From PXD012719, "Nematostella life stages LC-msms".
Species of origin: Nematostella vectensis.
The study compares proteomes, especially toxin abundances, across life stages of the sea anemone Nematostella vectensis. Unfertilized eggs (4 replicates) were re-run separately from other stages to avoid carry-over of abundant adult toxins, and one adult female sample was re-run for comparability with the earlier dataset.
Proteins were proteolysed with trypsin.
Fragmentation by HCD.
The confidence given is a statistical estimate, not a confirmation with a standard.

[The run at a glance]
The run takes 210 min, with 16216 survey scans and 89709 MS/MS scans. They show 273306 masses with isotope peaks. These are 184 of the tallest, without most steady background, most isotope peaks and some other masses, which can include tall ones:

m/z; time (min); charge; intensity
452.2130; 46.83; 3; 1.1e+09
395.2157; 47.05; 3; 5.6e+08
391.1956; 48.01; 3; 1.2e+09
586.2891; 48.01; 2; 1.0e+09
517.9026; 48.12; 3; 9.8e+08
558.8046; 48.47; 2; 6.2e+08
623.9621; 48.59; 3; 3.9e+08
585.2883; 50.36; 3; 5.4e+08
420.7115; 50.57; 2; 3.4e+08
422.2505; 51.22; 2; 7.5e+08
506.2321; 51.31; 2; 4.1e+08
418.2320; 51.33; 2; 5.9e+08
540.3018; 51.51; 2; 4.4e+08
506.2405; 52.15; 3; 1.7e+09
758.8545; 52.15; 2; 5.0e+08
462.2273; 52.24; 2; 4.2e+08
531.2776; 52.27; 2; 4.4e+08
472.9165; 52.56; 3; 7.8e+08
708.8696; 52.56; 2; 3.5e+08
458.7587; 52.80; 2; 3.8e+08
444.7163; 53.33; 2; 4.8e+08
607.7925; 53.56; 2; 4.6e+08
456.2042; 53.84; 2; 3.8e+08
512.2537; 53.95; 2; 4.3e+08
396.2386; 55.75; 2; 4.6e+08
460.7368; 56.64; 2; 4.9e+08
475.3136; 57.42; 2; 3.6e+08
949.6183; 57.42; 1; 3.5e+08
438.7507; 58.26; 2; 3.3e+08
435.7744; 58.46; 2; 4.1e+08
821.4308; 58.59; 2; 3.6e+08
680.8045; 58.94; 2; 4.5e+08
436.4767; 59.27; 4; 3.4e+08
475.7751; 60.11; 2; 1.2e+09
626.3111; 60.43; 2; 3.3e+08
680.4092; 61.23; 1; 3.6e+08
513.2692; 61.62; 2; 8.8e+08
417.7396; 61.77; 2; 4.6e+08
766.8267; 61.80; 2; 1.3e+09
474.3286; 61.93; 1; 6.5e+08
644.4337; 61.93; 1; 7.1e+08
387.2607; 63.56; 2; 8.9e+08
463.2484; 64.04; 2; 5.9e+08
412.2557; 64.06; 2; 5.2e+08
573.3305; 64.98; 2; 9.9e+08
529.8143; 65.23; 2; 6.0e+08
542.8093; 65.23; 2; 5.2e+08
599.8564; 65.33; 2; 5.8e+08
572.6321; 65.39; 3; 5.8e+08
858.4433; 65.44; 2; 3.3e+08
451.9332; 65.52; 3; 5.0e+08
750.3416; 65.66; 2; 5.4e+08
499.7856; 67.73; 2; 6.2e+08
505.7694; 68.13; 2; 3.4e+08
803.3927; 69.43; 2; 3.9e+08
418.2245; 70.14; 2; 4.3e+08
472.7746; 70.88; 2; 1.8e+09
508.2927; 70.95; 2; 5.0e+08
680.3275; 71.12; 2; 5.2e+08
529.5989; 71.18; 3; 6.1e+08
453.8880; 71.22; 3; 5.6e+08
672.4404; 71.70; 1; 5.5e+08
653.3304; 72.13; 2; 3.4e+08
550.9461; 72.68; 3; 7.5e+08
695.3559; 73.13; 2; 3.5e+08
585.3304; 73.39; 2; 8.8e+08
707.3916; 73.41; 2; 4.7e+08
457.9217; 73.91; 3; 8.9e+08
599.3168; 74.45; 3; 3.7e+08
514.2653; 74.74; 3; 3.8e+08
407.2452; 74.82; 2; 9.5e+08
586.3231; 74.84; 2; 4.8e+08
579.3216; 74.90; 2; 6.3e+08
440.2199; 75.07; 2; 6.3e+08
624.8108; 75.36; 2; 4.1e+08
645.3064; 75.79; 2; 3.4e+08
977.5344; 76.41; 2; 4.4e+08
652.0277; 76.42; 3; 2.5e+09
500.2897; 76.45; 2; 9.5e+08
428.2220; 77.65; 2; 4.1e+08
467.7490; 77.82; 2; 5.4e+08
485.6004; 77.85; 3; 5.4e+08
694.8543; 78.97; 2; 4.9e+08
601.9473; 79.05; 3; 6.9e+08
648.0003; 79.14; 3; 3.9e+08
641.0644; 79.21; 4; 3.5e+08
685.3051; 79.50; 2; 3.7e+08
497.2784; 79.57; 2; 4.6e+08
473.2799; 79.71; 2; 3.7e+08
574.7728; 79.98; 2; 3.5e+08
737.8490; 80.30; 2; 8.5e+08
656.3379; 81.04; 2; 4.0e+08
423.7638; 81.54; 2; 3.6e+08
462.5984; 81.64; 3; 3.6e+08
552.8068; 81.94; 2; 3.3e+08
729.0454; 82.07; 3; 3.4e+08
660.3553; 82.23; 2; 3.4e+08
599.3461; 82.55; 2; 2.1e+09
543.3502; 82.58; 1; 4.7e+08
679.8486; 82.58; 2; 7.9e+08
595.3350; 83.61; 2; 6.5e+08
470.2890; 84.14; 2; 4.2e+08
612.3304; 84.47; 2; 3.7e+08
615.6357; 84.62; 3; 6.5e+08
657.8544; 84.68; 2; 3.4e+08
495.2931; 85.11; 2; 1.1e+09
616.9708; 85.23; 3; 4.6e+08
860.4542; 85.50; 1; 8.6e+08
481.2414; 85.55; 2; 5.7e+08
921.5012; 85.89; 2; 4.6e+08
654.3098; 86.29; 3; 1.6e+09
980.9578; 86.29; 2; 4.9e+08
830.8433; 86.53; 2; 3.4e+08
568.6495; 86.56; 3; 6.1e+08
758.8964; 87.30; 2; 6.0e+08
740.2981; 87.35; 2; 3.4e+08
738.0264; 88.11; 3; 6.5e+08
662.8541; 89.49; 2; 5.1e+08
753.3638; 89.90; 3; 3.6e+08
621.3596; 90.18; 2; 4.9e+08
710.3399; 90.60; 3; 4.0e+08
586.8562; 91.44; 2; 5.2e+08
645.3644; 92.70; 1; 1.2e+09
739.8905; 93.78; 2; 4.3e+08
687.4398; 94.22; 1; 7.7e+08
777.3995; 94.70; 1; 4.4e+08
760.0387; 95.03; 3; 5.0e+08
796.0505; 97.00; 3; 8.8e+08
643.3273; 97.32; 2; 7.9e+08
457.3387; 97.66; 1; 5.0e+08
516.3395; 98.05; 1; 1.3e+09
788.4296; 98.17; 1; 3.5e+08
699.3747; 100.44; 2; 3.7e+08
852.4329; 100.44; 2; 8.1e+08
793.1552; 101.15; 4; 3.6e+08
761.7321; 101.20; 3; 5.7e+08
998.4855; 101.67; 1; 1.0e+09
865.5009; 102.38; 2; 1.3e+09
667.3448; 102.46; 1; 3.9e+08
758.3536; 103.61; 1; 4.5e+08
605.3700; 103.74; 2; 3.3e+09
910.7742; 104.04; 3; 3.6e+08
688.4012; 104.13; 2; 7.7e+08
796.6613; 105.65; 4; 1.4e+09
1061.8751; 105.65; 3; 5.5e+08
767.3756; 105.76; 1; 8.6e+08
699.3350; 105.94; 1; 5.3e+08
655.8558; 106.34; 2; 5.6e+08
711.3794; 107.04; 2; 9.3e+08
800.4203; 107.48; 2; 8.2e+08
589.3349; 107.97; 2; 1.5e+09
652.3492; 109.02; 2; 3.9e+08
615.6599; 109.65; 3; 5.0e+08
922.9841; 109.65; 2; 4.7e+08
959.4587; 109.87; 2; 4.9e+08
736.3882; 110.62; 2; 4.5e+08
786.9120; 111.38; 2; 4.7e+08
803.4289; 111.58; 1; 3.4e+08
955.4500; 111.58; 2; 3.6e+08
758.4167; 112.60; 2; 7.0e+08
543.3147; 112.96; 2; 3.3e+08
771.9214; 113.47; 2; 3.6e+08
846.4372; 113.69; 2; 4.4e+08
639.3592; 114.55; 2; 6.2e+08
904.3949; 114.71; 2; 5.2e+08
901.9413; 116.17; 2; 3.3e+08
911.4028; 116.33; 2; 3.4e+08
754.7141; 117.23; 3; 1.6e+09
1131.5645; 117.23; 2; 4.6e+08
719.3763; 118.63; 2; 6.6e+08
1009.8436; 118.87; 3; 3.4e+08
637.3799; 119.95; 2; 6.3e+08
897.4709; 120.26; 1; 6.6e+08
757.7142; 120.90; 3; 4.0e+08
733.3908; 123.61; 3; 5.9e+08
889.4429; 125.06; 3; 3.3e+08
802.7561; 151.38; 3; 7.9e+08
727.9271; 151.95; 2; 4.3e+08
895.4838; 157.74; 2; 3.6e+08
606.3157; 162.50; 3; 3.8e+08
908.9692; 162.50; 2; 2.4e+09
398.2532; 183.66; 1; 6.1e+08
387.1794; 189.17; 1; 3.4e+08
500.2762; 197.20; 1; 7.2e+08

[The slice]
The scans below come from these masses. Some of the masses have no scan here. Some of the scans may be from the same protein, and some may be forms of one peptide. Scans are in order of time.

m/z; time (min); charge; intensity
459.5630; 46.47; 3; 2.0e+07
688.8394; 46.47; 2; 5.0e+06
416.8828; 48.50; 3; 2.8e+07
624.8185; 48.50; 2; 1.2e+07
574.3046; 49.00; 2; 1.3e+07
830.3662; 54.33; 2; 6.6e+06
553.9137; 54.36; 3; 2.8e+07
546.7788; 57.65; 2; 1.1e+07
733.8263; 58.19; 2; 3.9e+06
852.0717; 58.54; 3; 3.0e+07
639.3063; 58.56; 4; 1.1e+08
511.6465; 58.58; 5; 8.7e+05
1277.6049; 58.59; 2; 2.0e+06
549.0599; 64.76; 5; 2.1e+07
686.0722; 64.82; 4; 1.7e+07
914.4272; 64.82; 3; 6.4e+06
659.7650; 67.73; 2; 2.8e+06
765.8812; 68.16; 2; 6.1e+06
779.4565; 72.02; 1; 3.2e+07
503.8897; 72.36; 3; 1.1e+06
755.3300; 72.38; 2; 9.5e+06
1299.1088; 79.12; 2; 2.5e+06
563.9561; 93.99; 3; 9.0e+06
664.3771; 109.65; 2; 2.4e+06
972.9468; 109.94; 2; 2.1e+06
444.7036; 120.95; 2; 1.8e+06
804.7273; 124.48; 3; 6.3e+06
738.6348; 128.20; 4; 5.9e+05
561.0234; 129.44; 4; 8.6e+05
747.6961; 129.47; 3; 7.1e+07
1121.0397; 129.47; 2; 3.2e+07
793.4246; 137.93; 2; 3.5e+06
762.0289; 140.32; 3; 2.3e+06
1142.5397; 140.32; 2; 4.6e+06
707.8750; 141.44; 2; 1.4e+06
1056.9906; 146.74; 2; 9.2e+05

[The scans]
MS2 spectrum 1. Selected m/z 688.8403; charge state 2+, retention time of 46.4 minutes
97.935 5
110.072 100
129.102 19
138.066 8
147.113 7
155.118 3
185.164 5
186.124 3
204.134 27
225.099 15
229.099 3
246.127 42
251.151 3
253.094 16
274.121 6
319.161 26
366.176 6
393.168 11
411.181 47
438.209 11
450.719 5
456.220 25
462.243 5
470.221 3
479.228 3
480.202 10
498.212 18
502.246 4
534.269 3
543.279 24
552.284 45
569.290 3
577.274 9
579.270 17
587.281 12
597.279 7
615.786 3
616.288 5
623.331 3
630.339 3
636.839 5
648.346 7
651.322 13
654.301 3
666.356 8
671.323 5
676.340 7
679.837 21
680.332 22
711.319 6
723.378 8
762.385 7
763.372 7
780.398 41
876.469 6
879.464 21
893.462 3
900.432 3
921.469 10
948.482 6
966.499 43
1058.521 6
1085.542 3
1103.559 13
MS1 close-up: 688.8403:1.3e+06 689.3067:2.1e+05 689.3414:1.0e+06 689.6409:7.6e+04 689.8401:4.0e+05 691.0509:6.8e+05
Match: C[Carbamidomethyl]LHSVGGPLHDGK (confidence 99%)
Protein: phosphoenolpyruvate carboxykinase (GTP) (NEMVEDRAFT_v1g166171, A7S417)
Peak annotations:
* 110.07 = immonium H
* 129.10 = y1-H2O
* 147.11 = y1
* 186.12 = y2-H2O
* 204.13 = y2
* 225.10 = internal HS
* 246.13 = a2
* 251.15 = internal LH
* 253.09 = internal HD
* 274.12 = b2
* 319.16 = y3
* 366.18 = internal LHD
* 393.17 = b3-H2O
* 411.18 = b3
* 438.21 = y4-H2O
* 456.22 = y4
* 470.22 = a4
* 480.20 = b4-H2O
* 498.21 = b4
* 543.28 = y11-H2O++
* 552.28 = y11++
* 579.27 = b5-H2O
* 587.28 = b11++
* 597.28 = b5
* 615.79 = b12++
* 648.35 = y6-H2O
* 654.30 = b6
* 666.36 = y6
* 679.84 = precursor-H2O++
* 680.33 = precursor-NH3++
* 711.32 = b7
* 723.38 = y7
* 762.39 = y8-H2O
* 763.37 = y8-NH3
* 780.40 = y8
* 879.46 = y9
* 948.48 = y10-H2O
* 966.50 = y10
* 1058.52 = b10
* 1085.54 = y11-H2O
* 1103.56 = y11

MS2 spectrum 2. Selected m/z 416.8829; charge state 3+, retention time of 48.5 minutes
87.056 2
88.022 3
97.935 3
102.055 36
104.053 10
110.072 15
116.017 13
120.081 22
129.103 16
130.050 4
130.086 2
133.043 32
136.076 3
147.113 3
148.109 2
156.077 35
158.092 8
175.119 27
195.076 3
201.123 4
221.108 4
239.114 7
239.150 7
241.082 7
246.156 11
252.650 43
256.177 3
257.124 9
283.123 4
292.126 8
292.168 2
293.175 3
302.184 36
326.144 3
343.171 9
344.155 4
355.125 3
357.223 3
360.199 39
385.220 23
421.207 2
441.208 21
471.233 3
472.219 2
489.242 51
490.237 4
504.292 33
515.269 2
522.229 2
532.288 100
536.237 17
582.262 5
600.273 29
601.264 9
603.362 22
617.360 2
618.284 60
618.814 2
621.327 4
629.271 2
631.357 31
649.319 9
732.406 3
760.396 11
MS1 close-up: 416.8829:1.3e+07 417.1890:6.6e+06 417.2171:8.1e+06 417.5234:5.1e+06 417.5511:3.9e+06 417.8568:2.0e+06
Match: VREFVEENAR (confidence 99%)
Protein: phosphoenolpyruvate carboxykinase (GTP) (NEMVEDRAFT_v1g166171, A7S417)
Peak annotations:
* 87.06 = immonium N
* 102.06 = immonium E
* 120.08 = immonium F
* 158.09 = y1-NH3
* 175.12 = y1
* 239.15 = b2-NH3
* 246.16 = y2
* 256.18 = b2
* 343.17 = y3-NH3
* 357.22 = a3
* 360.20 = y3
* 385.22 = b3
* 471.23 = y4-H2O
* 472.22 = y4-NH3
* 489.24 = y4
* 504.29 = a4
* 532.29 = b4
* 600.27 = y5-H2O
* 603.36 = a5
* 618.28 = y5
* 631.36 = b5
* 732.41 = a6
* 760.40 = b6

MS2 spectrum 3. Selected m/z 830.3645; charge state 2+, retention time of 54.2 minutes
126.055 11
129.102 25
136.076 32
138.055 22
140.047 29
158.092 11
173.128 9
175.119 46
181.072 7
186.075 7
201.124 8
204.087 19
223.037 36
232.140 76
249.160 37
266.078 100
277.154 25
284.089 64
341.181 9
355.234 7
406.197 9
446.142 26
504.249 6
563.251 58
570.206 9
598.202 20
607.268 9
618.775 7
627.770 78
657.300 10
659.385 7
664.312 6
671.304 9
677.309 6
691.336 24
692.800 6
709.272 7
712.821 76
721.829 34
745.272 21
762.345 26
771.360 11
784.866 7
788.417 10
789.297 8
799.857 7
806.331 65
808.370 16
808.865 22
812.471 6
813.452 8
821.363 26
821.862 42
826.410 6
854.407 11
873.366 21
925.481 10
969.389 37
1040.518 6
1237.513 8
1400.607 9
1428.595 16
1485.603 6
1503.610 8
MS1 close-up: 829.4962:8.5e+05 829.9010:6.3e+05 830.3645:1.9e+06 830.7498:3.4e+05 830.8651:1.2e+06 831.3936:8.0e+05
Match: LYEERYPGC[Carbamidomethyl]MEGR (confidence 99%)
Protein: phosphoenolpyruvate carboxykinase (GTP) (NEMVEDRAFT_v1g166171, A7S417)
Peak annotations:
* 136.08 = immonium Y
* 158.09 = y1-NH3
* 175.12 = y1
* 232.14 = y2
* 249.16 = a2
* 277.15 = b2
* 406.20 = b3
* 563.25 = y9++
* 618.78 = y10-H2O++
* 627.77 = y10++
* 691.34 = b5
* 709.27 = y6
* 789.30 = y7-NH3
* 806.33 = y7
* 821.36 = precursor-H2O++
* 821.86 = precursor-NH3++
* 826.41 = a6
* 854.41 = b6
* 969.39 = y8
* 1237.51 = y10-NH3
* 1428.60 = b11
* 1485.60 = b12

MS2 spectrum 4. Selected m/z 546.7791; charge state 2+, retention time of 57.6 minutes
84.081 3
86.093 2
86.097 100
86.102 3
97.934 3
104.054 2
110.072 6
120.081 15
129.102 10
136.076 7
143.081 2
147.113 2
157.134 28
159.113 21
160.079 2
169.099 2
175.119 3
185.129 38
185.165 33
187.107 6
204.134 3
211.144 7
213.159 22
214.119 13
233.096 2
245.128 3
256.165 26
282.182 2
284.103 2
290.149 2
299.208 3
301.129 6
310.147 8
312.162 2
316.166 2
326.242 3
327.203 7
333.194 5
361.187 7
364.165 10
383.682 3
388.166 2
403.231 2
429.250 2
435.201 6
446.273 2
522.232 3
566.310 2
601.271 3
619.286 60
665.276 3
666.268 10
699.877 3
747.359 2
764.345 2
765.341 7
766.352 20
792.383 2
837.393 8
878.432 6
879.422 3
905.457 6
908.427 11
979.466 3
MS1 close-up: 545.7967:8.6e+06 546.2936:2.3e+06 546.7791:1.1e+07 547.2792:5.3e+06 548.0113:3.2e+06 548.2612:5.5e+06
Match: IAAAFPSAC[Carbamidomethyl]GK (confidence 99%)
Protein: phosphoenolpyruvate carboxykinase (GTP) (NEMVEDRAFT_v1g166171, A7S417)
Peak annotations:
* 84.08 = immonium K-NH3
* 86.10 = immonium L/I
* 120.08 = immonium F
* 129.10 = y1-H2O
* 143.08 = internal AA
* 147.11 = y1
* 157.13 = a2
* 185.13 = b2
* 187.11 = y2-NH3
* 204.13 = y2
* 214.12 = internal AAA
* 245.13 = internal FP
* 256.17 = b3
* 290.15 = internal AAF
* 299.21 = a4
* 310.15 = y6++
* 316.17 = internal AFP
* 327.20 = b4
* 361.19 = internal AAAF
* 364.17 = y3
* 383.68 = y7++
* 435.20 = y4
* 522.23 = y5
* 601.27 = y6-H2O
* 619.29 = y6
* 766.35 = y7
* 837.39 = y8
* 908.43 = y9
* 979.47 = y10

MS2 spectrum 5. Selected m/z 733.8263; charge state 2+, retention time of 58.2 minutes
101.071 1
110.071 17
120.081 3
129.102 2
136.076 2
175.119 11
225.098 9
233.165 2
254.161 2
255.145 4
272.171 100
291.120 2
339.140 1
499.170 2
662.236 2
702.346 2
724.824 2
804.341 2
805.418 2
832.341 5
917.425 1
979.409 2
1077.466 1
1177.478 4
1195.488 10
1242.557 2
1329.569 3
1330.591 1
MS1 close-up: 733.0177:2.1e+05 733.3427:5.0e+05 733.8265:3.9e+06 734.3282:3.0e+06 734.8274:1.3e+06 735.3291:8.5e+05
Match: HSNC[Carbamidomethyl]YAVFTDPR (confidence 99%)
Protein: phosphoenolpyruvate carboxykinase (GTP) (NEMVEDRAFT_v1g166171, A7S417)
Peak annotations:
* 110.07 = immonium H
* 120.08 = immonium F
* 136.08 = immonium Y
* 175.12 = y1
* 225.10 = b2
* 254.16 = y2-H2O
* 255.15 = y2-NH3
* 272.17 = y2
* 339.14 = b3
* 499.17 = b4
* 662.24 = b5
* 724.82 = precursor-H2O++
* 804.34 = a7
* 805.42 = y7
* 832.34 = b7
* 979.41 = b8
* 1177.48 = b10-H2O
* 1195.49 = b10
* 1242.56 = y10

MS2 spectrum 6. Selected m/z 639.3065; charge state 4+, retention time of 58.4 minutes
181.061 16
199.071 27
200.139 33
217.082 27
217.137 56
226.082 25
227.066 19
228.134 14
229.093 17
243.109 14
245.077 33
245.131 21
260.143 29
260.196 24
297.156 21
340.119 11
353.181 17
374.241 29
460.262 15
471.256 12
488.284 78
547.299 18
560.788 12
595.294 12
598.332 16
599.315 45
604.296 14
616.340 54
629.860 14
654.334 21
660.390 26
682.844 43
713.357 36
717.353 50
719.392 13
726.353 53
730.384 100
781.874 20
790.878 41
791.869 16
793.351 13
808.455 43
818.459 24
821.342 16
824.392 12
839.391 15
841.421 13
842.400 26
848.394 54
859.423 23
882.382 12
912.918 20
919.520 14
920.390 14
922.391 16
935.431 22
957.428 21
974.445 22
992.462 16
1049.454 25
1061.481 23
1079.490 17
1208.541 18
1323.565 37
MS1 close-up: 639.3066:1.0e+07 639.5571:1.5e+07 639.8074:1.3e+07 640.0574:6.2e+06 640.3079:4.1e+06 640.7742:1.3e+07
Match: LMKPAQIHIC[Carbamidomethyl]DGSEDENQNNIK (confidence 99%)
Protein: phosphoenolpyruvate carboxykinase (GTP) (NEMVEDRAFT_v1g166171, A7S417)
Peak annotations:
* 199.07 = internal SE-H2O
* 200.14 = internal NI-CO
* 217.08 = internal SE
* 217.14 = a2
* 227.07 = internal ED-H2O
* 228.13 = internal NI
* 229.09 = internal NN
* 243.11 = internal NQ
* 245.08 = internal ED
* 245.13 = b2
* 260.14 = internal MK
* 260.20 = y2
* 297.16 = internal PAQ
* 374.24 = y3
* 460.26 = b8++
* 471.26 = y4-NH3
* 488.28 = y4
* 547.30 = internal PAQIH
* 599.32 = y5-NH3
* 616.34 = y5
* 654.33 = b11++
* 682.84 = b12++
* 713.36 = y6-NH3
* 717.35 = b13-H2O++
* 726.35 = b13++
* 730.38 = y6
* 781.87 = b14-H2O++
* 790.88 = b14++
* 839.39 = b15-H2O++
* 841.42 = y7-H2O
* 842.40 = y7-NH3
* 848.39 = b15++
* 859.42 = y7
* 912.92 = b16++
* 919.52 = b8
* 957.43 = y8-NH3
* 974.45 = y8

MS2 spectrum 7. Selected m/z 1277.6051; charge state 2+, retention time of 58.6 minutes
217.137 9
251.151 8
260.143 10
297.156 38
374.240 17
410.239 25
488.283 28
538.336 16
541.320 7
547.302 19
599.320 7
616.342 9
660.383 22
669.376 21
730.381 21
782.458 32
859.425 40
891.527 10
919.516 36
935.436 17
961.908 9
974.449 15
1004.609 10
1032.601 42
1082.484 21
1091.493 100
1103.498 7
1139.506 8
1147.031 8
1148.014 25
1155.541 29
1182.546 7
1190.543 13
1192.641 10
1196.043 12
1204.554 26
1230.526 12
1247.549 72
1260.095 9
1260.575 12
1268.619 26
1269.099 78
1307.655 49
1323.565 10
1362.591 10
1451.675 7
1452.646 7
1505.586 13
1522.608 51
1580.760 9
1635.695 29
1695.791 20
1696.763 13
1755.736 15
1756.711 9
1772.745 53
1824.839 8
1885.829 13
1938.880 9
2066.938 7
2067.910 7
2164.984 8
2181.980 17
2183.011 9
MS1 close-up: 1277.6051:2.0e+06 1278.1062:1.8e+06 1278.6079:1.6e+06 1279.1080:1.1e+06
The same neutral mass as scan 6, in a different charge state and at about the same time. Recurring here: that scan's b8, y3, y4, y5, y6, y7 and y8.
Match: LMKPAQIHIC[Carbamidomethyl]DGSEDENQNNIK (confidence 99%)
Protein: phosphoenolpyruvate carboxykinase (GTP) (NEMVEDRAFT_v1g166171, A7S417)
Peak annotations:
* 217.14 = a2
* 251.15 = internal IH
* 260.14 = internal MK
* 297.16 = internal PAQ
* 374.24 = y3
* 410.24 = internal PAQI
* 488.28 = y4
* 541.32 = b5
* 547.30 = internal PAQIH
* 599.32 = y5-NH3
* 616.34 = y5
* 660.38 = internal PAQIHI
* 669.38 = b6
* 730.38 = y6
* 782.46 = b7
* 859.43 = y7
* 891.53 = a8
* 919.52 = b8
* 974.45 = y8
* 1004.61 = a9
* 1032.60 = b9
* 1082.48 = b19-NH3++
* 1091.49 = y19++
* 1103.50 = y9
* 1139.51 = b20-NH3++
* 1147.03 = y20-NH3++
* 1148.01 = b20++
* 1155.54 = y20++
* 1190.54 = y10
* 1192.64 = b10
* 1196.04 = b21-NH3++
* 1204.55 = b21++
* 1230.53 = y11-NH3
* 1247.55 = y11
* 1268.62 = precursor-H2O++
* 1269.10 = precursor-NH3++
* 1307.66 = b11
* 1362.59 = y12
* 1505.59 = y13-NH3
* 1522.61 = y13
* 1580.76 = b14
* 1635.70 = y14
* 1695.79 = b15
* 1755.74 = y15-NH3
* 1772.75 = y15
* 1824.84 = b16
* 1885.83 = y16
* 1938.88 = b17
* 2066.94 = b18
* 2067.91 = y18-NH3
* 2164.98 = y19-NH3
* 2181.98 = y19

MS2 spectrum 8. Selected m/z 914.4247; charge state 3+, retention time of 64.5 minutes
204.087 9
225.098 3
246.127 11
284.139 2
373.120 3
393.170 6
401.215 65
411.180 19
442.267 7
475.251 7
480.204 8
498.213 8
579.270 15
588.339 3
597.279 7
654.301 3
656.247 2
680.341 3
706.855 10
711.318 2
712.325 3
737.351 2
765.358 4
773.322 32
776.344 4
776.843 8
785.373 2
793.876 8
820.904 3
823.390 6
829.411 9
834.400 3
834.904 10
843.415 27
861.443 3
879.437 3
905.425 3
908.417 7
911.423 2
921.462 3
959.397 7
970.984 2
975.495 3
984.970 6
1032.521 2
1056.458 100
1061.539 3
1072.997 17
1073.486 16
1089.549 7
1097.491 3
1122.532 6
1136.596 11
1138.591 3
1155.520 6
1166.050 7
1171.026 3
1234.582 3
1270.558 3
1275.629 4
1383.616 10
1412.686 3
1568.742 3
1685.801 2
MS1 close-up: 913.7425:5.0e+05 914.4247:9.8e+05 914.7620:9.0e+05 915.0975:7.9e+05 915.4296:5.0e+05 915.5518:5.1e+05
Relative to scan 1, this peptide measures about 1364.59 Da heavier. The peaks in common include scan 1's b3, b4, b5, b6 and b7. Moved by the same mass, divided by the ion's charge: scan 1's y2 to 1568.74 (y13 here), y11++ to 1234.58 (y22++ here).
Match: C[Carbamidomethyl]LHSVGGPLHDGKNNVPWPC[Carbamidomethyl]DPER (confidence 99%)
Protein: phosphoenolpyruvate carboxykinase (GTP) (NEMVEDRAFT_v1g166171, A7S417)
Peak annotations:
* 225.10 = internal HS
* 246.13 = a2
* 284.14 = internal PW
* 373.12 = internal PC[Carbamidomethyl]D
* 393.17 = b3-H2O
* 401.22 = y3
* 411.18 = b3
* 480.20 = y7++
* 498.21 = b4
* 579.27 = b5-H2O
* 597.28 = b5
* 654.30 = b6
* 656.25 = internal PWPC[Carbamidomethyl]D
* 711.32 = b7
* 773.32 = y6
* 776.34 = y13-NH3++
* 785.37 = b15-NH3++
* 793.88 = b15++
* 823.39 = y22+++
* 834.40 = b16-H2O++
* 834.90 = b16-NH3++
* 843.42 = b16++
* 908.42 = precursor-H2O+++
* 921.46 = b9
* 959.40 = y7
* 984.97 = b18++
* 1056.46 = y8
* 1073.00 = y19++
* 1122.53 = y20++
* 1155.52 = y9
* 1166.05 = y21++
* 1171.03 = b21++
* 1234.58 = y22++
* 1383.62 = y11
* 1568.74 = y13
* 1685.80 = b16

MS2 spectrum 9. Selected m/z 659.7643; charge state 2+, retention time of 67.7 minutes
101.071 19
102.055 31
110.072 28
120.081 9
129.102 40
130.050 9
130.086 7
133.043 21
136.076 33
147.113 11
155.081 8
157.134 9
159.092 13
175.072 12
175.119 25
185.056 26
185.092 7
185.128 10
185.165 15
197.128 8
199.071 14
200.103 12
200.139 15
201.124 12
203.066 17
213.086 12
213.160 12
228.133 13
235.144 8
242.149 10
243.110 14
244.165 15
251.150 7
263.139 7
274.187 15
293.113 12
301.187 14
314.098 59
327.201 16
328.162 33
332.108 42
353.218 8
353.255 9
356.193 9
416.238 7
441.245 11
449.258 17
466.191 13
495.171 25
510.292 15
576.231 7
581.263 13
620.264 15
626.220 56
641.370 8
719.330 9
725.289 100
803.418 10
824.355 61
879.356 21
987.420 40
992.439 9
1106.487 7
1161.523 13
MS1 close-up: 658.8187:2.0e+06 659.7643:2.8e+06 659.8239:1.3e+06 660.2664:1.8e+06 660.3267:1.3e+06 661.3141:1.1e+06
Match: DSEYVVC[Carbamidomethyl]C[Carbamidomethyl]MR (confidence 99%)
Protein: phosphoenolpyruvate carboxykinase (GTP) (NEMVEDRAFT_v1g166171, A7S417)
Peak annotations:
* 102.06 = immonium E
* 133.04 = immonium C(cam)
* 136.08 = immonium Y
* 175.07 = a2
* 175.12 = y1
* 185.06 = b2-H2O
* 203.07 = b2
* 235.14 = internal YV-CO
* 263.14 = internal YV
* 293.11 = internal EY
* 314.10 = b3-H2O
* 332.11 = b3
* 466.19 = y3
* 495.17 = b4
* 576.23 = b5-H2O
* 626.22 = y4
* 725.29 = y5
* 824.36 = y6
* 987.42 = y7

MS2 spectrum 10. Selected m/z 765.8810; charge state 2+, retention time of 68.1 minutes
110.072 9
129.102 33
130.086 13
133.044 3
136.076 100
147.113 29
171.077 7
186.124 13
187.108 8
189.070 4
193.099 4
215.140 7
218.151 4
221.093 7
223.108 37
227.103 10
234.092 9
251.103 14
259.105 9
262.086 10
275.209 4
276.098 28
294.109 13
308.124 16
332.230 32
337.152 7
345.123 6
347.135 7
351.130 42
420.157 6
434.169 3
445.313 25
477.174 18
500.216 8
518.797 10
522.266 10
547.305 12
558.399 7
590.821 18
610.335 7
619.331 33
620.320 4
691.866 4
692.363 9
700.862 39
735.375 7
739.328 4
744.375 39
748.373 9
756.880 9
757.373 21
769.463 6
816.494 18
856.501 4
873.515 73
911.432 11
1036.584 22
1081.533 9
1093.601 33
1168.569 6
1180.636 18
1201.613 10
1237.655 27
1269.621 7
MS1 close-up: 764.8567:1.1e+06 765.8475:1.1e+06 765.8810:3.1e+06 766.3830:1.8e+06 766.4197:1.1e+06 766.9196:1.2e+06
Match: [Carbamyl]-SYGSGYGGNSLLGKK (confidence 90%)
Protein: phosphoenolpyruvate carboxykinase (GTP) (NEMVEDRAFT_v1g166171, A7S417)
Peak annotations:
* 129.10 = y1-H2O
* 130.09 = y1-NH3
* 136.08 = immonium Y
* 147.11 = y1
* 186.12 = internal GK
* 193.10 = internal YG-CO
* 221.09 = internal YG
* 259.11 = internal GNS
* 275.21 = y2
* 276.10 = b2-H2O
* 294.11 = b2
* 308.12 = internal YGS
* 332.23 = y3
* 351.13 = b3
* 445.31 = y4
* 477.17 = b5-H2O
* 518.80 = y10++
* 547.31 = y11++
* 558.40 = y5
* 590.82 = y12++
* 619.33 = y13++
* 700.86 = y14++
* 756.88 = precursor-H2O++
* 757.37 = precursor-NH3++
* 816.49 = y8
* 873.52 = y9
* 1036.58 = y10
* 1093.60 = y11
* 1180.64 = y12
* 1237.66 = y13

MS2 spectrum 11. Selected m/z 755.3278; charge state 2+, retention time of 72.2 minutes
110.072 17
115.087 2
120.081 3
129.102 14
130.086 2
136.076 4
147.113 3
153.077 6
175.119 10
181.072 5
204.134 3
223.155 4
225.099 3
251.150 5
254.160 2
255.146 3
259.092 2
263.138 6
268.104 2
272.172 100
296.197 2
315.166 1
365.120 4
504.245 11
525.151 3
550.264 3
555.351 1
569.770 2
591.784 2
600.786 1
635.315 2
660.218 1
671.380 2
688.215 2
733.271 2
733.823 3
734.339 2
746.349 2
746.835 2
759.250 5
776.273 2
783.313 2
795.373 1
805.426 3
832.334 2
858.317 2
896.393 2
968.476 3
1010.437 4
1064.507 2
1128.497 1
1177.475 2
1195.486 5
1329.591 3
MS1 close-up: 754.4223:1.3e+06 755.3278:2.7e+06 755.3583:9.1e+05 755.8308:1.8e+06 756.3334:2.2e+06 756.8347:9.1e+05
Against scan 5, this peptide measures about 43.00 Da heavier. Recurring here: scan 5's y1, y2 and y7. Moved by the same mass: that scan's b2 to 268.10.
Match: [Carbamyl]-HSNC[Carbamidomethyl]YAVFTDPR (confidence 90%)
Protein: phosphoenolpyruvate carboxykinase (GTP) (NEMVEDRAFT_v1g166171, A7S417)
Peak annotations:
* 110.07 = immonium H
* 120.08 = immonium F
* 136.08 = immonium Y
* 153.08 = a1
* 175.12 = y1
* 181.07 = b1
* 254.16 = y2-H2O
* 255.15 = y2-NH3
* 268.10 = b2
* 272.17 = y2
* 365.12 = b3-NH3
* 525.15 = b4-NH3
* 635.32 = y5
* 688.22 = b5-NH3
* 759.25 = b6-NH3
* 776.27 = b6
* 805.43 = y7
* 858.32 = b7-NH3
* 968.48 = y8
* 1329.59 = y11

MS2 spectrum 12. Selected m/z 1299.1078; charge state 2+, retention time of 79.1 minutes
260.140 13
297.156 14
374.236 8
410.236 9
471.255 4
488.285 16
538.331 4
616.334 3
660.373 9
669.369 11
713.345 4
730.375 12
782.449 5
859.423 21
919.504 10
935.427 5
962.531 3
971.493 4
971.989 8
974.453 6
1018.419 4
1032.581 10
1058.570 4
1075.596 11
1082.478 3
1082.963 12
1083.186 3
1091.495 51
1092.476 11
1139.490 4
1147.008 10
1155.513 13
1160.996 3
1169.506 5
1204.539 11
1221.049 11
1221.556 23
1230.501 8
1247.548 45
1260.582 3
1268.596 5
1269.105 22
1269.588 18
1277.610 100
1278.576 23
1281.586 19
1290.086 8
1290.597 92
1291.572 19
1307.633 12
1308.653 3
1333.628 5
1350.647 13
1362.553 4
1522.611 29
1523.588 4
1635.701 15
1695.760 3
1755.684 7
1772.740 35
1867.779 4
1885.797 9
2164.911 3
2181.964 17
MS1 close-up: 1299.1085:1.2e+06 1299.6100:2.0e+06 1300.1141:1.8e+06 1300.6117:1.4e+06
Compared with scan 6, the neutral mass is about 43.00 Da heavier. Shared peaks include that scan's y3, y4, y5, y6, y7 and y8. Shifted by that mass: scan 6's b8 to 962.53.
Match: [Carbamyl]-LMKPAQIHIC[Carbamidomethyl]DGSEDENQNNIK (confidence 70%)
Protein: phosphoenolpyruvate carboxykinase (GTP) (NEMVEDRAFT_v1g166171, A7S417), if the peptide is right
Peak annotations:
* 260.14 = a2
* 297.16 = internal PAQ
* 374.24 = y3
* 410.24 = internal PAQI
* 471.26 = y4-NH3
* 488.29 = y4
* 616.33 = y5
* 713.35 = y6-NH3
* 730.38 = y6
* 859.42 = y7
* 962.53 = b8
* 974.45 = y8
* 1058.57 = b9-NH3
* 1075.60 = b9
* 1082.48 = y19-H2O++
* 1082.96 = y19-NH3++
* 1091.50 = y19++
* 1147.01 = y20-NH3++
* 1155.51 = y20++
* 1161.00 = b20-NH3++
* 1169.51 = b20++
* 1221.05 = y21++
* 1221.56 = y21++ 13C
* 1230.50 = y11-NH3
* 1247.55 = y11
* 1290.09 = precursor-H2O++
* 1290.60 = precursor-NH3++
* 1333.63 = b11-NH3
* 1350.65 = b11
* 1362.55 = y12
* 1522.61 = y13
* 1635.70 = y14
* 1755.68 = y15-NH3
* 1772.74 = y15
* 1867.78 = y16-H2O
* 1885.80 = y16
* 2164.91 = y19-NH3
* 2181.96 = y19

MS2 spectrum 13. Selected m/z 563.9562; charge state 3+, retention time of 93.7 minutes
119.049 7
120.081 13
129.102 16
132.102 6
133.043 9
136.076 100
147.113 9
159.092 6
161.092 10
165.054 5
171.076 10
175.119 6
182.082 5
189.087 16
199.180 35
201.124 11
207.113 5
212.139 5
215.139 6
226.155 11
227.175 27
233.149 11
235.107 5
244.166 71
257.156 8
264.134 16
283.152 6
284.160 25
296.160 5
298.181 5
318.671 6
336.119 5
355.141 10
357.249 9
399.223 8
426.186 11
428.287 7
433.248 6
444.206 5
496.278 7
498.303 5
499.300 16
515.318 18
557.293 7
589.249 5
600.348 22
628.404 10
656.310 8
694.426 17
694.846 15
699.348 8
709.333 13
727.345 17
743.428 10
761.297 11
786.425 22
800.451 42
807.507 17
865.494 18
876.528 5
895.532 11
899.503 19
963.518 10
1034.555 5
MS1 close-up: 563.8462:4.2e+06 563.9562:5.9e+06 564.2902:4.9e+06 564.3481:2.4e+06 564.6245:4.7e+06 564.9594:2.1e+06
Match: TSLPPC[Carbamidomethyl]AYGDLSALPK (confidence 99%)
Protein: phosphoenolpyruvate carboxykinase (GTP) (NEMVEDRAFT_v1g166171, A7S417)
Peak annotations:
* 129.10 = y1-H2O
* 133.04 = immonium C(cam)
* 136.08 = immonium Y
* 147.11 = y1
* 161.09 = a2
* 171.08 = b2-H2O
* 189.09 = b2
* 201.12 = internal SL
* 207.11 = internal AY-CO
* 226.16 = y2-H2O
* 235.11 = internal AY
* 244.17 = y2
* 284.16 = b3-H2O
* 336.12 = internal YGD
* 355.14 = internal PPC[Carbamidomethyl]
* 357.25 = y3
* 399.22 = b4
* 428.29 = y4
* 496.28 = b5
* 515.32 = y5
* 628.40 = y6
* 656.31 = b6
* 694.85 = y13++
* 699.35 = a7
* 709.33 = b7-H2O
* 727.35 = b7
* 743.43 = y7
* 800.45 = y8
* 963.52 = y9
* 1034.56 = y10

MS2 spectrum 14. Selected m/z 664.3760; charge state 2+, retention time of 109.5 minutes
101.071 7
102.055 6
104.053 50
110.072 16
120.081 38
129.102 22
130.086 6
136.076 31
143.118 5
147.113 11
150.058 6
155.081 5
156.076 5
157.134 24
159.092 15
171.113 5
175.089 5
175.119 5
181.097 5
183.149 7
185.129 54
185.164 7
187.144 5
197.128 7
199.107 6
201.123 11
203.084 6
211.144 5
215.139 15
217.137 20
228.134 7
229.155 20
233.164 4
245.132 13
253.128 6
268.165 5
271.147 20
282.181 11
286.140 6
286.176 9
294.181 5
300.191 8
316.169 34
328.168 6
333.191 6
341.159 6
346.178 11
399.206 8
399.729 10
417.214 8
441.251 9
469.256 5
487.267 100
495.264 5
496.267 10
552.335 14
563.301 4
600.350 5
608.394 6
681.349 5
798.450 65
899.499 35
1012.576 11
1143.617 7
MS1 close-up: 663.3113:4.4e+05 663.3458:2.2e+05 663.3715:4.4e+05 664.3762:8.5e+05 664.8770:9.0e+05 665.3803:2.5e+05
Match: LAMLTPTIPGWK (confidence 99%)
Protein: phosphoenolpyruvate carboxykinase (GTP) (NEMVEDRAFT_v1g166171, A7S417)
Peak annotations:
* 104.05 = immonium M
* 129.10 = y1-H2O
* 130.09 = y1-NH3
* 147.11 = y1
* 155.08 = internal PG
* 157.13 = a2
* 159.09 = immonium W
* 171.11 = internal TP-CO
* 175.09 = internal AM-CO
* 181.10 = internal TP-H2O
* 183.15 = internal IP-CO
* 185.13 = b2
* 187.14 = internal LT-CO
* 197.13 = internal LT-H2O
* 199.11 = internal TP
* 203.08 = internal AM
* 211.14 = internal IP
* 215.14 = internal LT
* 217.14 = internal ML-CO
* 245.13 = internal ML
* 268.17 = internal IPG
* 316.17 = b3
* 328.17 = internal MLT-H2O
* 333.19 = y2
* 341.16 = internal PGW
* 346.18 = internal MLT
* 399.73 = y7++
* 417.21 = internal AMLT
* 441.25 = y8-H2O++
* 469.26 = y4-H2O
* 487.27 = y4
* 600.35 = y5
* 798.45 = y7
* 899.50 = y8
* 1012.58 = y9
* 1143.62 = y10

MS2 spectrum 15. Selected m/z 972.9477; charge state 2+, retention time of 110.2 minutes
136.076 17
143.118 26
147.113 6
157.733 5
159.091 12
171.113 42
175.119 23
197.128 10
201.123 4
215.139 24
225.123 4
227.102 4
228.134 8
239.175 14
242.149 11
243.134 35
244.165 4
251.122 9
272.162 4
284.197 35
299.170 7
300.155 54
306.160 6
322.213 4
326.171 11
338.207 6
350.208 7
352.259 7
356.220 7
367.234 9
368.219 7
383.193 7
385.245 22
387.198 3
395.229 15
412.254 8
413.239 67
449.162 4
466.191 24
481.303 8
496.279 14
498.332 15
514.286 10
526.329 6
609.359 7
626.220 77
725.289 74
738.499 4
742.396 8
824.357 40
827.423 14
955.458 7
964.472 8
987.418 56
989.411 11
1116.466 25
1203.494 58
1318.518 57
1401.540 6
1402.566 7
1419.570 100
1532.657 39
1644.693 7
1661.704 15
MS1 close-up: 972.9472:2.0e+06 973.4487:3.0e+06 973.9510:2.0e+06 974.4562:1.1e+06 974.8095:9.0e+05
Compared with scan 9, the neutral mass is about 626.37 Da heavier. Shared peaks include scan 9's y1, y3, y4, y5, y6 and y7.
Match: IGIELTDSEYVVC[Carbamidomethyl]C[Carbamidomethyl]MR (confidence 99%)
Protein: phosphoenolpyruvate carboxykinase (GTP) (NEMVEDRAFT_v1g166171, A7S417)
Peak annotations:
* 136.08 = immonium Y
* 143.12 = a2
* 171.11 = b2
* 175.12 = y1
* 197.13 = internal LT-H2O
* 215.14 = internal LT
* 225.12 = internal IE-H2O
* 243.13 = internal IE
* 284.20 = b3
* 300.16 = internal GIE
* 306.16 = y2
* 338.21 = internal IEL-H2O
* 356.22 = internal IEL
* 385.25 = a4
* 395.23 = b4-H2O
* 413.24 = b4
* 449.16 = y3-NH3
* 466.19 = y3
* 498.33 = a5
* 526.33 = b5
* 609.36 = b6-H2O
* 626.22 = y4
* 725.29 = y5
* 742.40 = b7
* 824.36 = y6
* 987.42 = y7
* 1116.47 = y8
* 1203.49 = y9
* 1318.52 = y10
* 1419.57 = y11
* 1532.66 = y12
* 1661.70 = y13

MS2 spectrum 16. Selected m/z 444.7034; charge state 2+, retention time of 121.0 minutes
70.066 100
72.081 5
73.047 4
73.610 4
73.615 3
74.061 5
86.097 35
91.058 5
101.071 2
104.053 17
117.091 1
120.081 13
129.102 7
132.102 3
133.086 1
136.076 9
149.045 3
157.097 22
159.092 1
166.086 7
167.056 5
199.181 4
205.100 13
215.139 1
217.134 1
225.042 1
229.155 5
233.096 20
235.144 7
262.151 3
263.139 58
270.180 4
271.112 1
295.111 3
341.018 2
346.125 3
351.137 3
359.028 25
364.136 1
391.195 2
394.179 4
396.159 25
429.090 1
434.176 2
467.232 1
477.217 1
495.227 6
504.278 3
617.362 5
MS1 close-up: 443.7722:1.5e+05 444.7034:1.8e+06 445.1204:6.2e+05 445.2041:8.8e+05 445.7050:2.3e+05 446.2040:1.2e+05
Match: TMYVMPF (confidence 95%)
Protein: phosphoenolpyruvate carboxykinase (GTP) (NEMVEDRAFT_v1g166171, A7S417)
Peak annotations:
* 70.07 = immonium P
* 72.08 = immonium V
* 74.06 = a1
* 104.05 = immonium M
* 120.08 = immonium F
* 136.08 = immonium Y
* 166.09 = y1
* 205.10 = a2
* 233.10 = b2
* 263.14 = y2
* 295.11 = internal MY
* 394.18 = y3
* 396.16 = b3
* 467.23 = a4
* 477.22 = b4-H2O
* 495.23 = b4

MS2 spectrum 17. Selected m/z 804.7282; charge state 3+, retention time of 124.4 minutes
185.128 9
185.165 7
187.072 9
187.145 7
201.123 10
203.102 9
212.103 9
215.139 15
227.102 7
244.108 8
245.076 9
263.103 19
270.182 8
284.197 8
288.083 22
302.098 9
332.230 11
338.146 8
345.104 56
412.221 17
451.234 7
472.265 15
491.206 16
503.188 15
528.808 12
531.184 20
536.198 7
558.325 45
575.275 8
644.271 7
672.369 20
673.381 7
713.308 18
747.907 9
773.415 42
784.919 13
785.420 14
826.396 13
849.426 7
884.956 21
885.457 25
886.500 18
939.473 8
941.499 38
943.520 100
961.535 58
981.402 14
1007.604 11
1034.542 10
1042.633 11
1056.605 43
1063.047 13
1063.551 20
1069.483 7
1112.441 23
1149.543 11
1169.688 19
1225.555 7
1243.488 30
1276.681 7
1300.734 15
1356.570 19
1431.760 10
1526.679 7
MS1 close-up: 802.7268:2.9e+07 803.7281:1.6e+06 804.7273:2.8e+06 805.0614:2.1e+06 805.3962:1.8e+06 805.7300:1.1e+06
Match: [Carbamyl]-DEGWLAEHMMILGLTNPEGKK (confidence 75%)
Protein: phosphoenolpyruvate carboxykinase (GTP) (NEMVEDRAFT_v1g166171, A7S417), if the peptide is right
Peak annotations:
* 185.13 = internal LA
* 187.07 = internal EG
* 187.15 = internal LT-CO
* 212.10 = internal NP
* 215.14 = internal LT
* 227.10 = internal PE
* 244.11 = internal GW
* 284.20 = internal ILG
* 288.08 = b2
* 332.23 = y3
* 338.15 = internal AEH
* 345.10 = b3
* 412.22 = internal PEGK
* 472.27 = y9++
* 491.21 = b8++
* 503.19 = a4
* 528.81 = y10++
* 531.18 = b4
* 558.33 = y5
* 644.27 = b5
* 672.37 = y6
* 773.42 = y7
* 784.92 = y14++
* 785.42 = y14++ 13C
* 884.96 = y16++
* 885.46 = y16++ 13C
* 886.50 = y8
* 941.50 = y17++
* 943.52 = y9
* 981.40 = b8
* 1034.54 = y18++
* 1056.61 = y10
* 1063.05 = y19++
* 1063.55 = y19++ 13C
* 1069.48 = b19++
* 1112.44 = b9
* 1169.69 = y11
* 1243.49 = b10
* 1300.73 = y12
* 1356.57 = b11
* 1431.76 = y13
* 1526.68 = b13

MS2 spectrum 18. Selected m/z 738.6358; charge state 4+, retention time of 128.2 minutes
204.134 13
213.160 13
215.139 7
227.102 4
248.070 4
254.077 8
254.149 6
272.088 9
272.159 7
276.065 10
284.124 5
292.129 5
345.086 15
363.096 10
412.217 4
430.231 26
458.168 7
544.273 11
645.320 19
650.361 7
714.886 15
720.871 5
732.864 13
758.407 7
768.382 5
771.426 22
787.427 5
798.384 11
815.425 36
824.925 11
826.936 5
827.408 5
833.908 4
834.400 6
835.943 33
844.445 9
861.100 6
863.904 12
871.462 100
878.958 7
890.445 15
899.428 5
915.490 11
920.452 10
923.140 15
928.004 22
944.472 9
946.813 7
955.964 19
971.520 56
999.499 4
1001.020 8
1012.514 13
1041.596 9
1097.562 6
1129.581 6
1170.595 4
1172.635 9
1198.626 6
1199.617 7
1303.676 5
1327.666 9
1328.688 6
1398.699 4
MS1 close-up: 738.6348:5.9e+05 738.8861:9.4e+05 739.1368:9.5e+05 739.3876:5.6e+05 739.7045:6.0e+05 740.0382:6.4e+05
Match: IASVIARDEGWLAEHMMILGLTNPEGK (confidence 99%)
Protein: phosphoenolpyruvate carboxykinase (GTP) (NEMVEDRAFT_v1g166171, A7S417)
Peak annotations:
* 204.13 = y2
* 254.15 = b3-H2O
* 272.16 = b3
* 284.12 = internal PEG
* 412.22 = y4-H2O
* 430.23 = y4
* 544.27 = y5
* 645.32 = y6
* 720.87 = y13++
* 758.41 = y7
* 815.43 = y8
* 824.93 = b15++
* 861.10 = y23+++
* 890.45 = b16++
* 923.14 = y25+++
* 946.81 = y26+++
* 955.96 = b17++
* 1012.51 = b18++
* 1041.60 = y10
* 1097.56 = b20++
* 1172.64 = y11
* 1198.63 = b11
* 1303.68 = y12

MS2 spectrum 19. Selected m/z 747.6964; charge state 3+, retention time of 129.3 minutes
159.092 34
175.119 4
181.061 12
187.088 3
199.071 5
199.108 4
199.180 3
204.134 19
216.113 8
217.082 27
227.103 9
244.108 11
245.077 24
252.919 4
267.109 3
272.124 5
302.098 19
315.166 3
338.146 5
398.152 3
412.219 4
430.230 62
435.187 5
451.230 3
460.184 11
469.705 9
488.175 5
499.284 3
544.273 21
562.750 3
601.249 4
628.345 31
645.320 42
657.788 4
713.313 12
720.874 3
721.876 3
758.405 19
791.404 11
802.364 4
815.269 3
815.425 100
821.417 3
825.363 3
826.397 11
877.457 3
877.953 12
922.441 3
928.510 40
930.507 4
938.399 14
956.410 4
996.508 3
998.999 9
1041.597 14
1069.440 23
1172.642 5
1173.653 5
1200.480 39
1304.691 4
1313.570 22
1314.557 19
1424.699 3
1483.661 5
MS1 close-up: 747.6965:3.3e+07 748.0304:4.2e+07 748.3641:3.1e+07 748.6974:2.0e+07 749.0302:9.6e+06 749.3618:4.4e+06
Relative to scan 18, this peptide measures about 710.45 Da lighter. The peaks in common include scan 18's y4, y5, y6, y7, y8, y10, y11 and y13++. Shifted by that mass, divided by the ion's charge: that scan's b11 to 488.18 (b4 here), b15++ to 469.71 (b8++ here).
Match: DEGWLAEHMMILGLTNPEGK (confidence 99%)
Protein: phosphoenolpyruvate carboxykinase (GTP) (NEMVEDRAFT_v1g166171, A7S417)
Peak annotations:
* 159.09 = immonium W
* 199.11 = internal PE-CO
* 204.13 = y2
* 216.11 = internal GW-CO
* 217.08 = a2
* 227.10 = internal PE
* 244.11 = internal GW
* 245.08 = b2
* 267.11 = internal EH
* 302.10 = b3
* 315.17 = y3-H2O
* 338.15 = internal AEH
* 398.15 = internal EHM
* 412.22 = y4-H2O
* 430.23 = y4
* 451.23 = internal LAEH
* 460.18 = a4
* 469.71 = b8++
* 488.18 = b4
* 544.27 = y5
* 645.32 = y6
* 720.87 = y13++
* 758.41 = y7
* 815.43 = y8
* 877.46 = y16++
* 928.51 = y9
* 938.40 = b8
* 999.00 = y18++
* 1041.60 = y10
* 1069.44 = b9
* 1172.64 = y11
* 1173.65 = y11 13C
* 1200.48 = b10
* 1313.57 = b11
* 1483.66 = b13

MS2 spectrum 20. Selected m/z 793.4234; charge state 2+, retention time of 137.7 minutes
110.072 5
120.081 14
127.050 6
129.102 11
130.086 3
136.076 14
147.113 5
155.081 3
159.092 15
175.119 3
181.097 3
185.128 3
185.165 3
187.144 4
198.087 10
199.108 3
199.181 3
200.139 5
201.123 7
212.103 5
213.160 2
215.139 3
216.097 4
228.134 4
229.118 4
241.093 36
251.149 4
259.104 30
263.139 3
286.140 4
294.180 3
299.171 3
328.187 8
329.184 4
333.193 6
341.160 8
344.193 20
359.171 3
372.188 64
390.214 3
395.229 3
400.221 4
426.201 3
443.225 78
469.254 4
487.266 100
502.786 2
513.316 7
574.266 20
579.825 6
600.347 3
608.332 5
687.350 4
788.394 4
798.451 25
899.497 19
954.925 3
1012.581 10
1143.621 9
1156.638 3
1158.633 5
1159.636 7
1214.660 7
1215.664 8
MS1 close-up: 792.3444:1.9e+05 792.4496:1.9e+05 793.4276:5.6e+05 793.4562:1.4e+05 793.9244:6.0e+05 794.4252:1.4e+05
Relative to scan 14, the neutral mass is about 258.09 Da heavier. The peaks in common include that scan's y1, y2, y4, y5, y7, y8, y9 and y10. Moved by the same mass: scan 14's b2 to 443.23 (b4 here), b3 to 574.27 (b5 here).
Match: [Carbamyl]-TNLAMLTPTIPGWK (confidence 90%)
Protein: phosphoenolpyruvate carboxykinase (GTP) (NEMVEDRAFT_v1g166171, A7S417)
Peak annotations:
* 129.10 = y1-H2O
* 130.09 = y1-NH3
* 147.11 = y1
* 155.08 = internal PG
* 159.09 = immonium W
* 181.10 = internal TP-H2O
* 185.13 = internal LA
* 187.14 = internal LT-CO
* 199.11 = internal TP
* 200.14 = internal NL-CO
* 215.14 = internal LT
* 228.13 = internal NL
* 241.09 = b2-H2O
* 259.10 = b2
* 299.17 = internal NLA
* 333.19 = y2
* 341.16 = internal PGW
* 344.19 = a3
* 372.19 = b3
* 390.21 = y3
* 426.20 = b4-NH3
* 443.23 = b4
* 469.25 = y4-H2O
* 487.27 = y4
* 574.27 = b5
* 600.35 = y5
* 687.35 = b6
* 788.39 = b7
* 798.45 = y7
* 899.50 = y8
* 1012.58 = y9
* 1143.62 = y10
* 1214.66 = y11
* 1215.66 = y11 13C

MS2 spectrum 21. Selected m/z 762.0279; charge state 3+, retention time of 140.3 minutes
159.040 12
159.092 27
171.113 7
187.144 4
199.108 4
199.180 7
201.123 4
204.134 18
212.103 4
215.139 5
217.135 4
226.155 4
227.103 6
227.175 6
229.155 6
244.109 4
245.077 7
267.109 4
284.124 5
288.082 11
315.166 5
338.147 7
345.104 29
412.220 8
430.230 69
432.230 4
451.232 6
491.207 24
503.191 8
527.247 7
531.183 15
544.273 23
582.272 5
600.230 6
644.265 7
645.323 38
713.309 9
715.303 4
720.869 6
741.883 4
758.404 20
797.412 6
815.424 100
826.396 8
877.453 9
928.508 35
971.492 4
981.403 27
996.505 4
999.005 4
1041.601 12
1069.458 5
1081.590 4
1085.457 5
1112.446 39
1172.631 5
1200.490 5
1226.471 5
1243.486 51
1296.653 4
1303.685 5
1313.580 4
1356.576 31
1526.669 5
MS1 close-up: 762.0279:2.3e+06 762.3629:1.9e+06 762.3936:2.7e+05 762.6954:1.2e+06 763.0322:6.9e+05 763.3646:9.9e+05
Relative to scan 19, the neutral mass is about 42.99 Da heavier. Shared peaks include that scan's y7, y8, y9, y10, y11, y13++, y16++ and y18++. Moved by the same mass, divided by the ion's charge: that scan's b4 to 531.18, b8 to 981.40, b8++ to 491.21, b9 to 1112.45, b10 to 1243.49.
Match: [Carbamyl]-DEGWLAEHMMILGLTNPEGK (confidence 90%)
Protein: phosphoenolpyruvate carboxykinase (GTP) (NEMVEDRAFT_v1g166171, A7S417)
Peak annotations:
* 159.04 = b1
* 159.09 = immonium W
* 171.11 = internal LG
* 187.14 = internal LT-CO
* 199.11 = internal PE-CO
* 199.18 = internal IL-CO
* 204.13 = y2
* 212.10 = internal NP
* 215.14 = internal LT
* 227.10 = internal PE
* 227.18 = internal IL
* 244.11 = internal GW
* 267.11 = internal EH
* 284.12 = internal PEG
* 288.08 = b2
* 315.17 = y3-H2O
* 338.15 = internal AEH
* 345.10 = b3
* 412.22 = y4-H2O
* 430.23 = y4
* 451.23 = internal LAEH
* 491.21 = b8++
* 503.19 = a4
* 527.25 = y5-NH3
* 531.18 = b4
* 544.27 = y5
* 644.27 = b5
* 645.32 = y6
* 715.30 = b6
* 720.87 = y13++
* 758.40 = y7
* 797.41 = y8-H2O
* 815.42 = y8
* 877.45 = y16++
* 928.51 = y9
* 981.40 = b8
* 999.01 = y18++
* 1041.60 = y10
* 1112.45 = b9
* 1172.63 = y11
* 1243.49 = b10
* 1303.69 = y12
* 1356.58 = b11
* 1526.67 = b13

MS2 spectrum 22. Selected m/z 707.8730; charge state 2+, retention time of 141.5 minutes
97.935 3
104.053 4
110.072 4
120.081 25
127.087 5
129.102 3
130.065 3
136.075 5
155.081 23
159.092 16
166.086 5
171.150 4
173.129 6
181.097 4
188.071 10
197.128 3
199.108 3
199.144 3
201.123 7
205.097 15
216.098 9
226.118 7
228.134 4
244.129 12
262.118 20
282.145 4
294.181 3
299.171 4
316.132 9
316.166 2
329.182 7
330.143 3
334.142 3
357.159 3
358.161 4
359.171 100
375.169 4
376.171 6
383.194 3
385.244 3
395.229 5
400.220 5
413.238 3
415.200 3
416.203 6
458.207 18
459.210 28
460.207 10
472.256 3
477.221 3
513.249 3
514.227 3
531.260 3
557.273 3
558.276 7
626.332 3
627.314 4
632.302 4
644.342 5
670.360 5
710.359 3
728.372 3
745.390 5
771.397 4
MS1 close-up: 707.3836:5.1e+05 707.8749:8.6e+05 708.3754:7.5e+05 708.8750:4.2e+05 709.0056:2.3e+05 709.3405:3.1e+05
Match: TNLAMLTPTIPGW (confidence 99%)
Protein: phosphoenolpyruvate carboxykinase (GTP) (NEMVEDRAFT_v1g166171, A7S417)
Peak annotations:
* 104.05 = immonium M
* 127.09 = internal PG-CO
* 155.08 = internal PG
* 159.09 = immonium W
* 181.10 = internal TP-H2O
* 199.11 = internal TP
* 205.10 = y1
* 216.10 = b2
* 228.13 = internal NL
* 262.12 = y2
* 299.17 = internal NLA
* 316.17 = internal LAM
* 329.18 = b3
* 359.17 = y3
* 383.19 = b4-NH3
* 400.22 = b4
* 413.24 = internal LTPT
* 472.26 = y4
* 513.25 = b5-H2O
* 514.23 = b5-NH3
* 531.26 = b5
* 626.33 = b6-H2O
* 627.31 = b6-NH3
* 644.34 = b6
* 670.36 = y6
* 728.37 = b7-NH3
* 745.39 = b7
* 771.40 = y7

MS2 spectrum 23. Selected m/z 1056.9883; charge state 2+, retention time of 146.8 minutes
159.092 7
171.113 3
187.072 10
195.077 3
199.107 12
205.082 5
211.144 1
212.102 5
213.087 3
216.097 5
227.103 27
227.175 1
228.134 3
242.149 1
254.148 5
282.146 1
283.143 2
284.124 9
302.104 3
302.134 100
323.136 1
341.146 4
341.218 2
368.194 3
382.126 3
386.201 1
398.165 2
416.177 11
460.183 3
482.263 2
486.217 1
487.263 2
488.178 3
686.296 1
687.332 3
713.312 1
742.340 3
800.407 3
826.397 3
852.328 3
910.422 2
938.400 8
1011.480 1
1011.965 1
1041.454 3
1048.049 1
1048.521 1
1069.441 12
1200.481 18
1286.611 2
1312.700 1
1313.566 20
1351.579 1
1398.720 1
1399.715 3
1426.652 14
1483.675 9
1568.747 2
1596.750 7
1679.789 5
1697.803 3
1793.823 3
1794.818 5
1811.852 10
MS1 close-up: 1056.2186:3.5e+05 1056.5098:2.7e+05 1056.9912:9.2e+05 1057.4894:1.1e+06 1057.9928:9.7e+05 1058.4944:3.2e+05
Relative to scan 19, this peptide measures about 128.11 Da lighter. Recurring here: scan 19's b4, b8, b9, b10, b11 and b13. Shifted by that mass: scan 19's y5 to 416.18 (y4 here), y8 to 687.33 (y7 here), y9 to 800.41 (y8 here).
Match: DEGWLAEHMMILGLTNPEG (confidence 99%)
Protein: phosphoenolpyruvate carboxykinase (GTP) (NEMVEDRAFT_v1g166171, A7S417)
Peak annotations:
* 159.09 = immonium W
* 171.11 = internal LG
* 187.07 = y2-H2O
* 199.11 = internal PE-CO
* 205.08 = y2
* 212.10 = internal NP
* 216.10 = internal TN
* 227.10 = internal PE
* 227.18 = internal IL
* 284.12 = y3-H2O
* 302.13 = y3
* 323.14 = internal NPE-H2O
* 341.15 = internal NPE
* 386.20 = internal GLTN
* 398.17 = y4-H2O
* 416.18 = y4
* 460.18 = a4
* 488.18 = b4
* 687.33 = y7
* 742.34 = b13++
* 800.41 = y8
* 938.40 = b8
* 1069.44 = b9
* 1200.48 = b10
* 1313.57 = b11
* 1426.65 = b12
* 1483.68 = b13
* 1596.75 = b14
* 1679.79 = b15-H2O
* 1697.80 = b15
* 1793.82 = b16-H2O
* 1794.82 = b16-NH3
* 1811.85 = b16

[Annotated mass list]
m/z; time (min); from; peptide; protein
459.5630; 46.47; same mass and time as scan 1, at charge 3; C[Carbamidomethyl]LHSVGGPLHDGK; phosphoenolpyruvate carboxykinase (GTP) (A7S417)
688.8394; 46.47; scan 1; C[Carbamidomethyl]LHSVGGPLHDGK; phosphoenolpyruvate carboxykinase (GTP) (A7S417)
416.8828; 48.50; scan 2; VREFVEENAR; phosphoenolpyruvate carboxykinase (GTP) (A7S417)
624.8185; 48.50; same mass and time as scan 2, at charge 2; VREFVEENAR; phosphoenolpyruvate carboxykinase (GTP) (A7S417)
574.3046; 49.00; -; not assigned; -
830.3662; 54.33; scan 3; LYEERYPGC[Carbamidomethyl]MEGR; phosphoenolpyruvate carboxykinase (GTP) (A7S417)
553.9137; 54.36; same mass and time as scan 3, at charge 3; LYEERYPGC[Carbamidomethyl]MEGR; phosphoenolpyruvate carboxykinase (GTP) (A7S417)
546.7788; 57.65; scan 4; IAAAFPSAC[Carbamidomethyl]GK; phosphoenolpyruvate carboxykinase (GTP) (A7S417)
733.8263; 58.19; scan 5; HSNC[Carbamidomethyl]YAVFTDPR; phosphoenolpyruvate carboxykinase (GTP) (A7S417)
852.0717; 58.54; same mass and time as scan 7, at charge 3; LMKPAQIHIC[Carbamidomethyl]DGSEDENQNNIK; phosphoenolpyruvate carboxykinase (GTP) (A7S417)
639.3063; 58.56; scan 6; LMKPAQIHIC[Carbamidomethyl]DGSEDENQNNIK; phosphoenolpyruvate carboxykinase (GTP) (A7S417)
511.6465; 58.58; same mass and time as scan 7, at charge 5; LMKPAQIHIC[Carbamidomethyl]DGSEDENQNNIK; phosphoenolpyruvate carboxykinase (GTP) (A7S417)
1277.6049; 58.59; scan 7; LMKPAQIHIC[Carbamidomethyl]DGSEDENQNNIK; phosphoenolpyruvate carboxykinase (GTP) (A7S417)
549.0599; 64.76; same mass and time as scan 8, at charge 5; C[Carbamidomethyl]LHSVGGPLHDGKNNVPWPC[Carbamidomethyl]DPER; phosphoenolpyruvate carboxykinase (GTP) (A7S417)
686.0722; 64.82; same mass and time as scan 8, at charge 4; C[Carbamidomethyl]LHSVGGPLHDGKNNVPWPC[Carbamidomethyl]DPER; phosphoenolpyruvate carboxykinase (GTP) (A7S417)
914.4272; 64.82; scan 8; C[Carbamidomethyl]LHSVGGPLHDGKNNVPWPC[Carbamidomethyl]DPER; phosphoenolpyruvate carboxykinase (GTP) (A7S417)
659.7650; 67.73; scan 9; DSEYVVC[Carbamidomethyl]C[Carbamidomethyl]MR; phosphoenolpyruvate carboxykinase (GTP) (A7S417)
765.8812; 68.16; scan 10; [Carbamyl]-SYGSGYGGNSLLGKK; phosphoenolpyruvate carboxykinase (GTP) (A7S417)
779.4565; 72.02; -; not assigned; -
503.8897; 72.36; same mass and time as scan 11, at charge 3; [Carbamyl]-HSNC[Carbamidomethyl]YAVFTDPR; phosphoenolpyruvate carboxykinase (GTP) (A7S417)
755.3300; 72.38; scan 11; [Carbamyl]-HSNC[Carbamidomethyl]YAVFTDPR; phosphoenolpyruvate carboxykinase (GTP) (A7S417)
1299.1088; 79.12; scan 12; [Carbamyl]-LMKPAQIHIC[Carbamidomethyl]DGSEDENQNNIK (uncertain); phosphoenolpyruvate carboxykinase (GTP) (A7S417), if the peptide is right
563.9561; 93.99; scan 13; TSLPPC[Carbamidomethyl]AYGDLSALPK; phosphoenolpyruvate carboxykinase (GTP) (A7S417)
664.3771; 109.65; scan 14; LAMLTPTIPGWK; phosphoenolpyruvate carboxykinase (GTP) (A7S417)
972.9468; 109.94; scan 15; IGIELTDSEYVVC[Carbamidomethyl]C[Carbamidomethyl]MR; phosphoenolpyruvate carboxykinase (GTP) (A7S417)
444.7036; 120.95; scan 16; TMYVMPF; phosphoenolpyruvate carboxykinase (GTP) (A7S417)
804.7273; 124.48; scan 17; [Carbamyl]-DEGWLAEHMMILGLTNPEGKK (uncertain); phosphoenolpyruvate carboxykinase (GTP) (A7S417), if the peptide is right
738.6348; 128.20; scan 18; IASVIARDEGWLAEHMMILGLTNPEGK; phosphoenolpyruvate carboxykinase (GTP) (A7S417)
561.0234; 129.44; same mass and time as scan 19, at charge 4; DEGWLAEHMMILGLTNPEGK; phosphoenolpyruvate carboxykinase (GTP) (A7S417)
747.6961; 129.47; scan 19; DEGWLAEHMMILGLTNPEGK; phosphoenolpyruvate carboxykinase (GTP) (A7S417)
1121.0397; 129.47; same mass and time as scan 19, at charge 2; DEGWLAEHMMILGLTNPEGK; phosphoenolpyruvate carboxykinase (GTP) (A7S417)
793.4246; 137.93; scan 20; [Carbamyl]-TNLAMLTPTIPGWK; phosphoenolpyruvate carboxykinase (GTP) (A7S417)
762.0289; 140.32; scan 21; [Carbamyl]-DEGWLAEHMMILGLTNPEGK; phosphoenolpyruvate carboxykinase (GTP) (A7S417)
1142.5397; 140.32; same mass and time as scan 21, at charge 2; [Carbamyl]-DEGWLAEHMMILGLTNPEGK; phosphoenolpyruvate carboxykinase (GTP) (A7S417)
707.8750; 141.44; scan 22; TNLAMLTPTIPGW; phosphoenolpyruvate carboxykinase (GTP) (A7S417)
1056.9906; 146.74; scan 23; DEGWLAEHMMILGLTNPEG; phosphoenolpyruvate carboxykinase (GTP) (A7S417)

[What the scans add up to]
- Scans 1, 2, 3, 4, 5, 6, 7, 8, 9, 10, 11, 13, 14, 15, 16, 18, 19, 20, 21, 22 and 23: 18 peptides of phosphoenolpyruvate carboxykinase (GTP) (NEMVEDRAFT_v1g166171, A7S417). These scans cover residues 6-21, 23-54, 68-79, 122-141, 153-168, 189-212, 226-240, 246-272 and 276-300 of its 627 residues. Scans 12 and 17 may belong here too.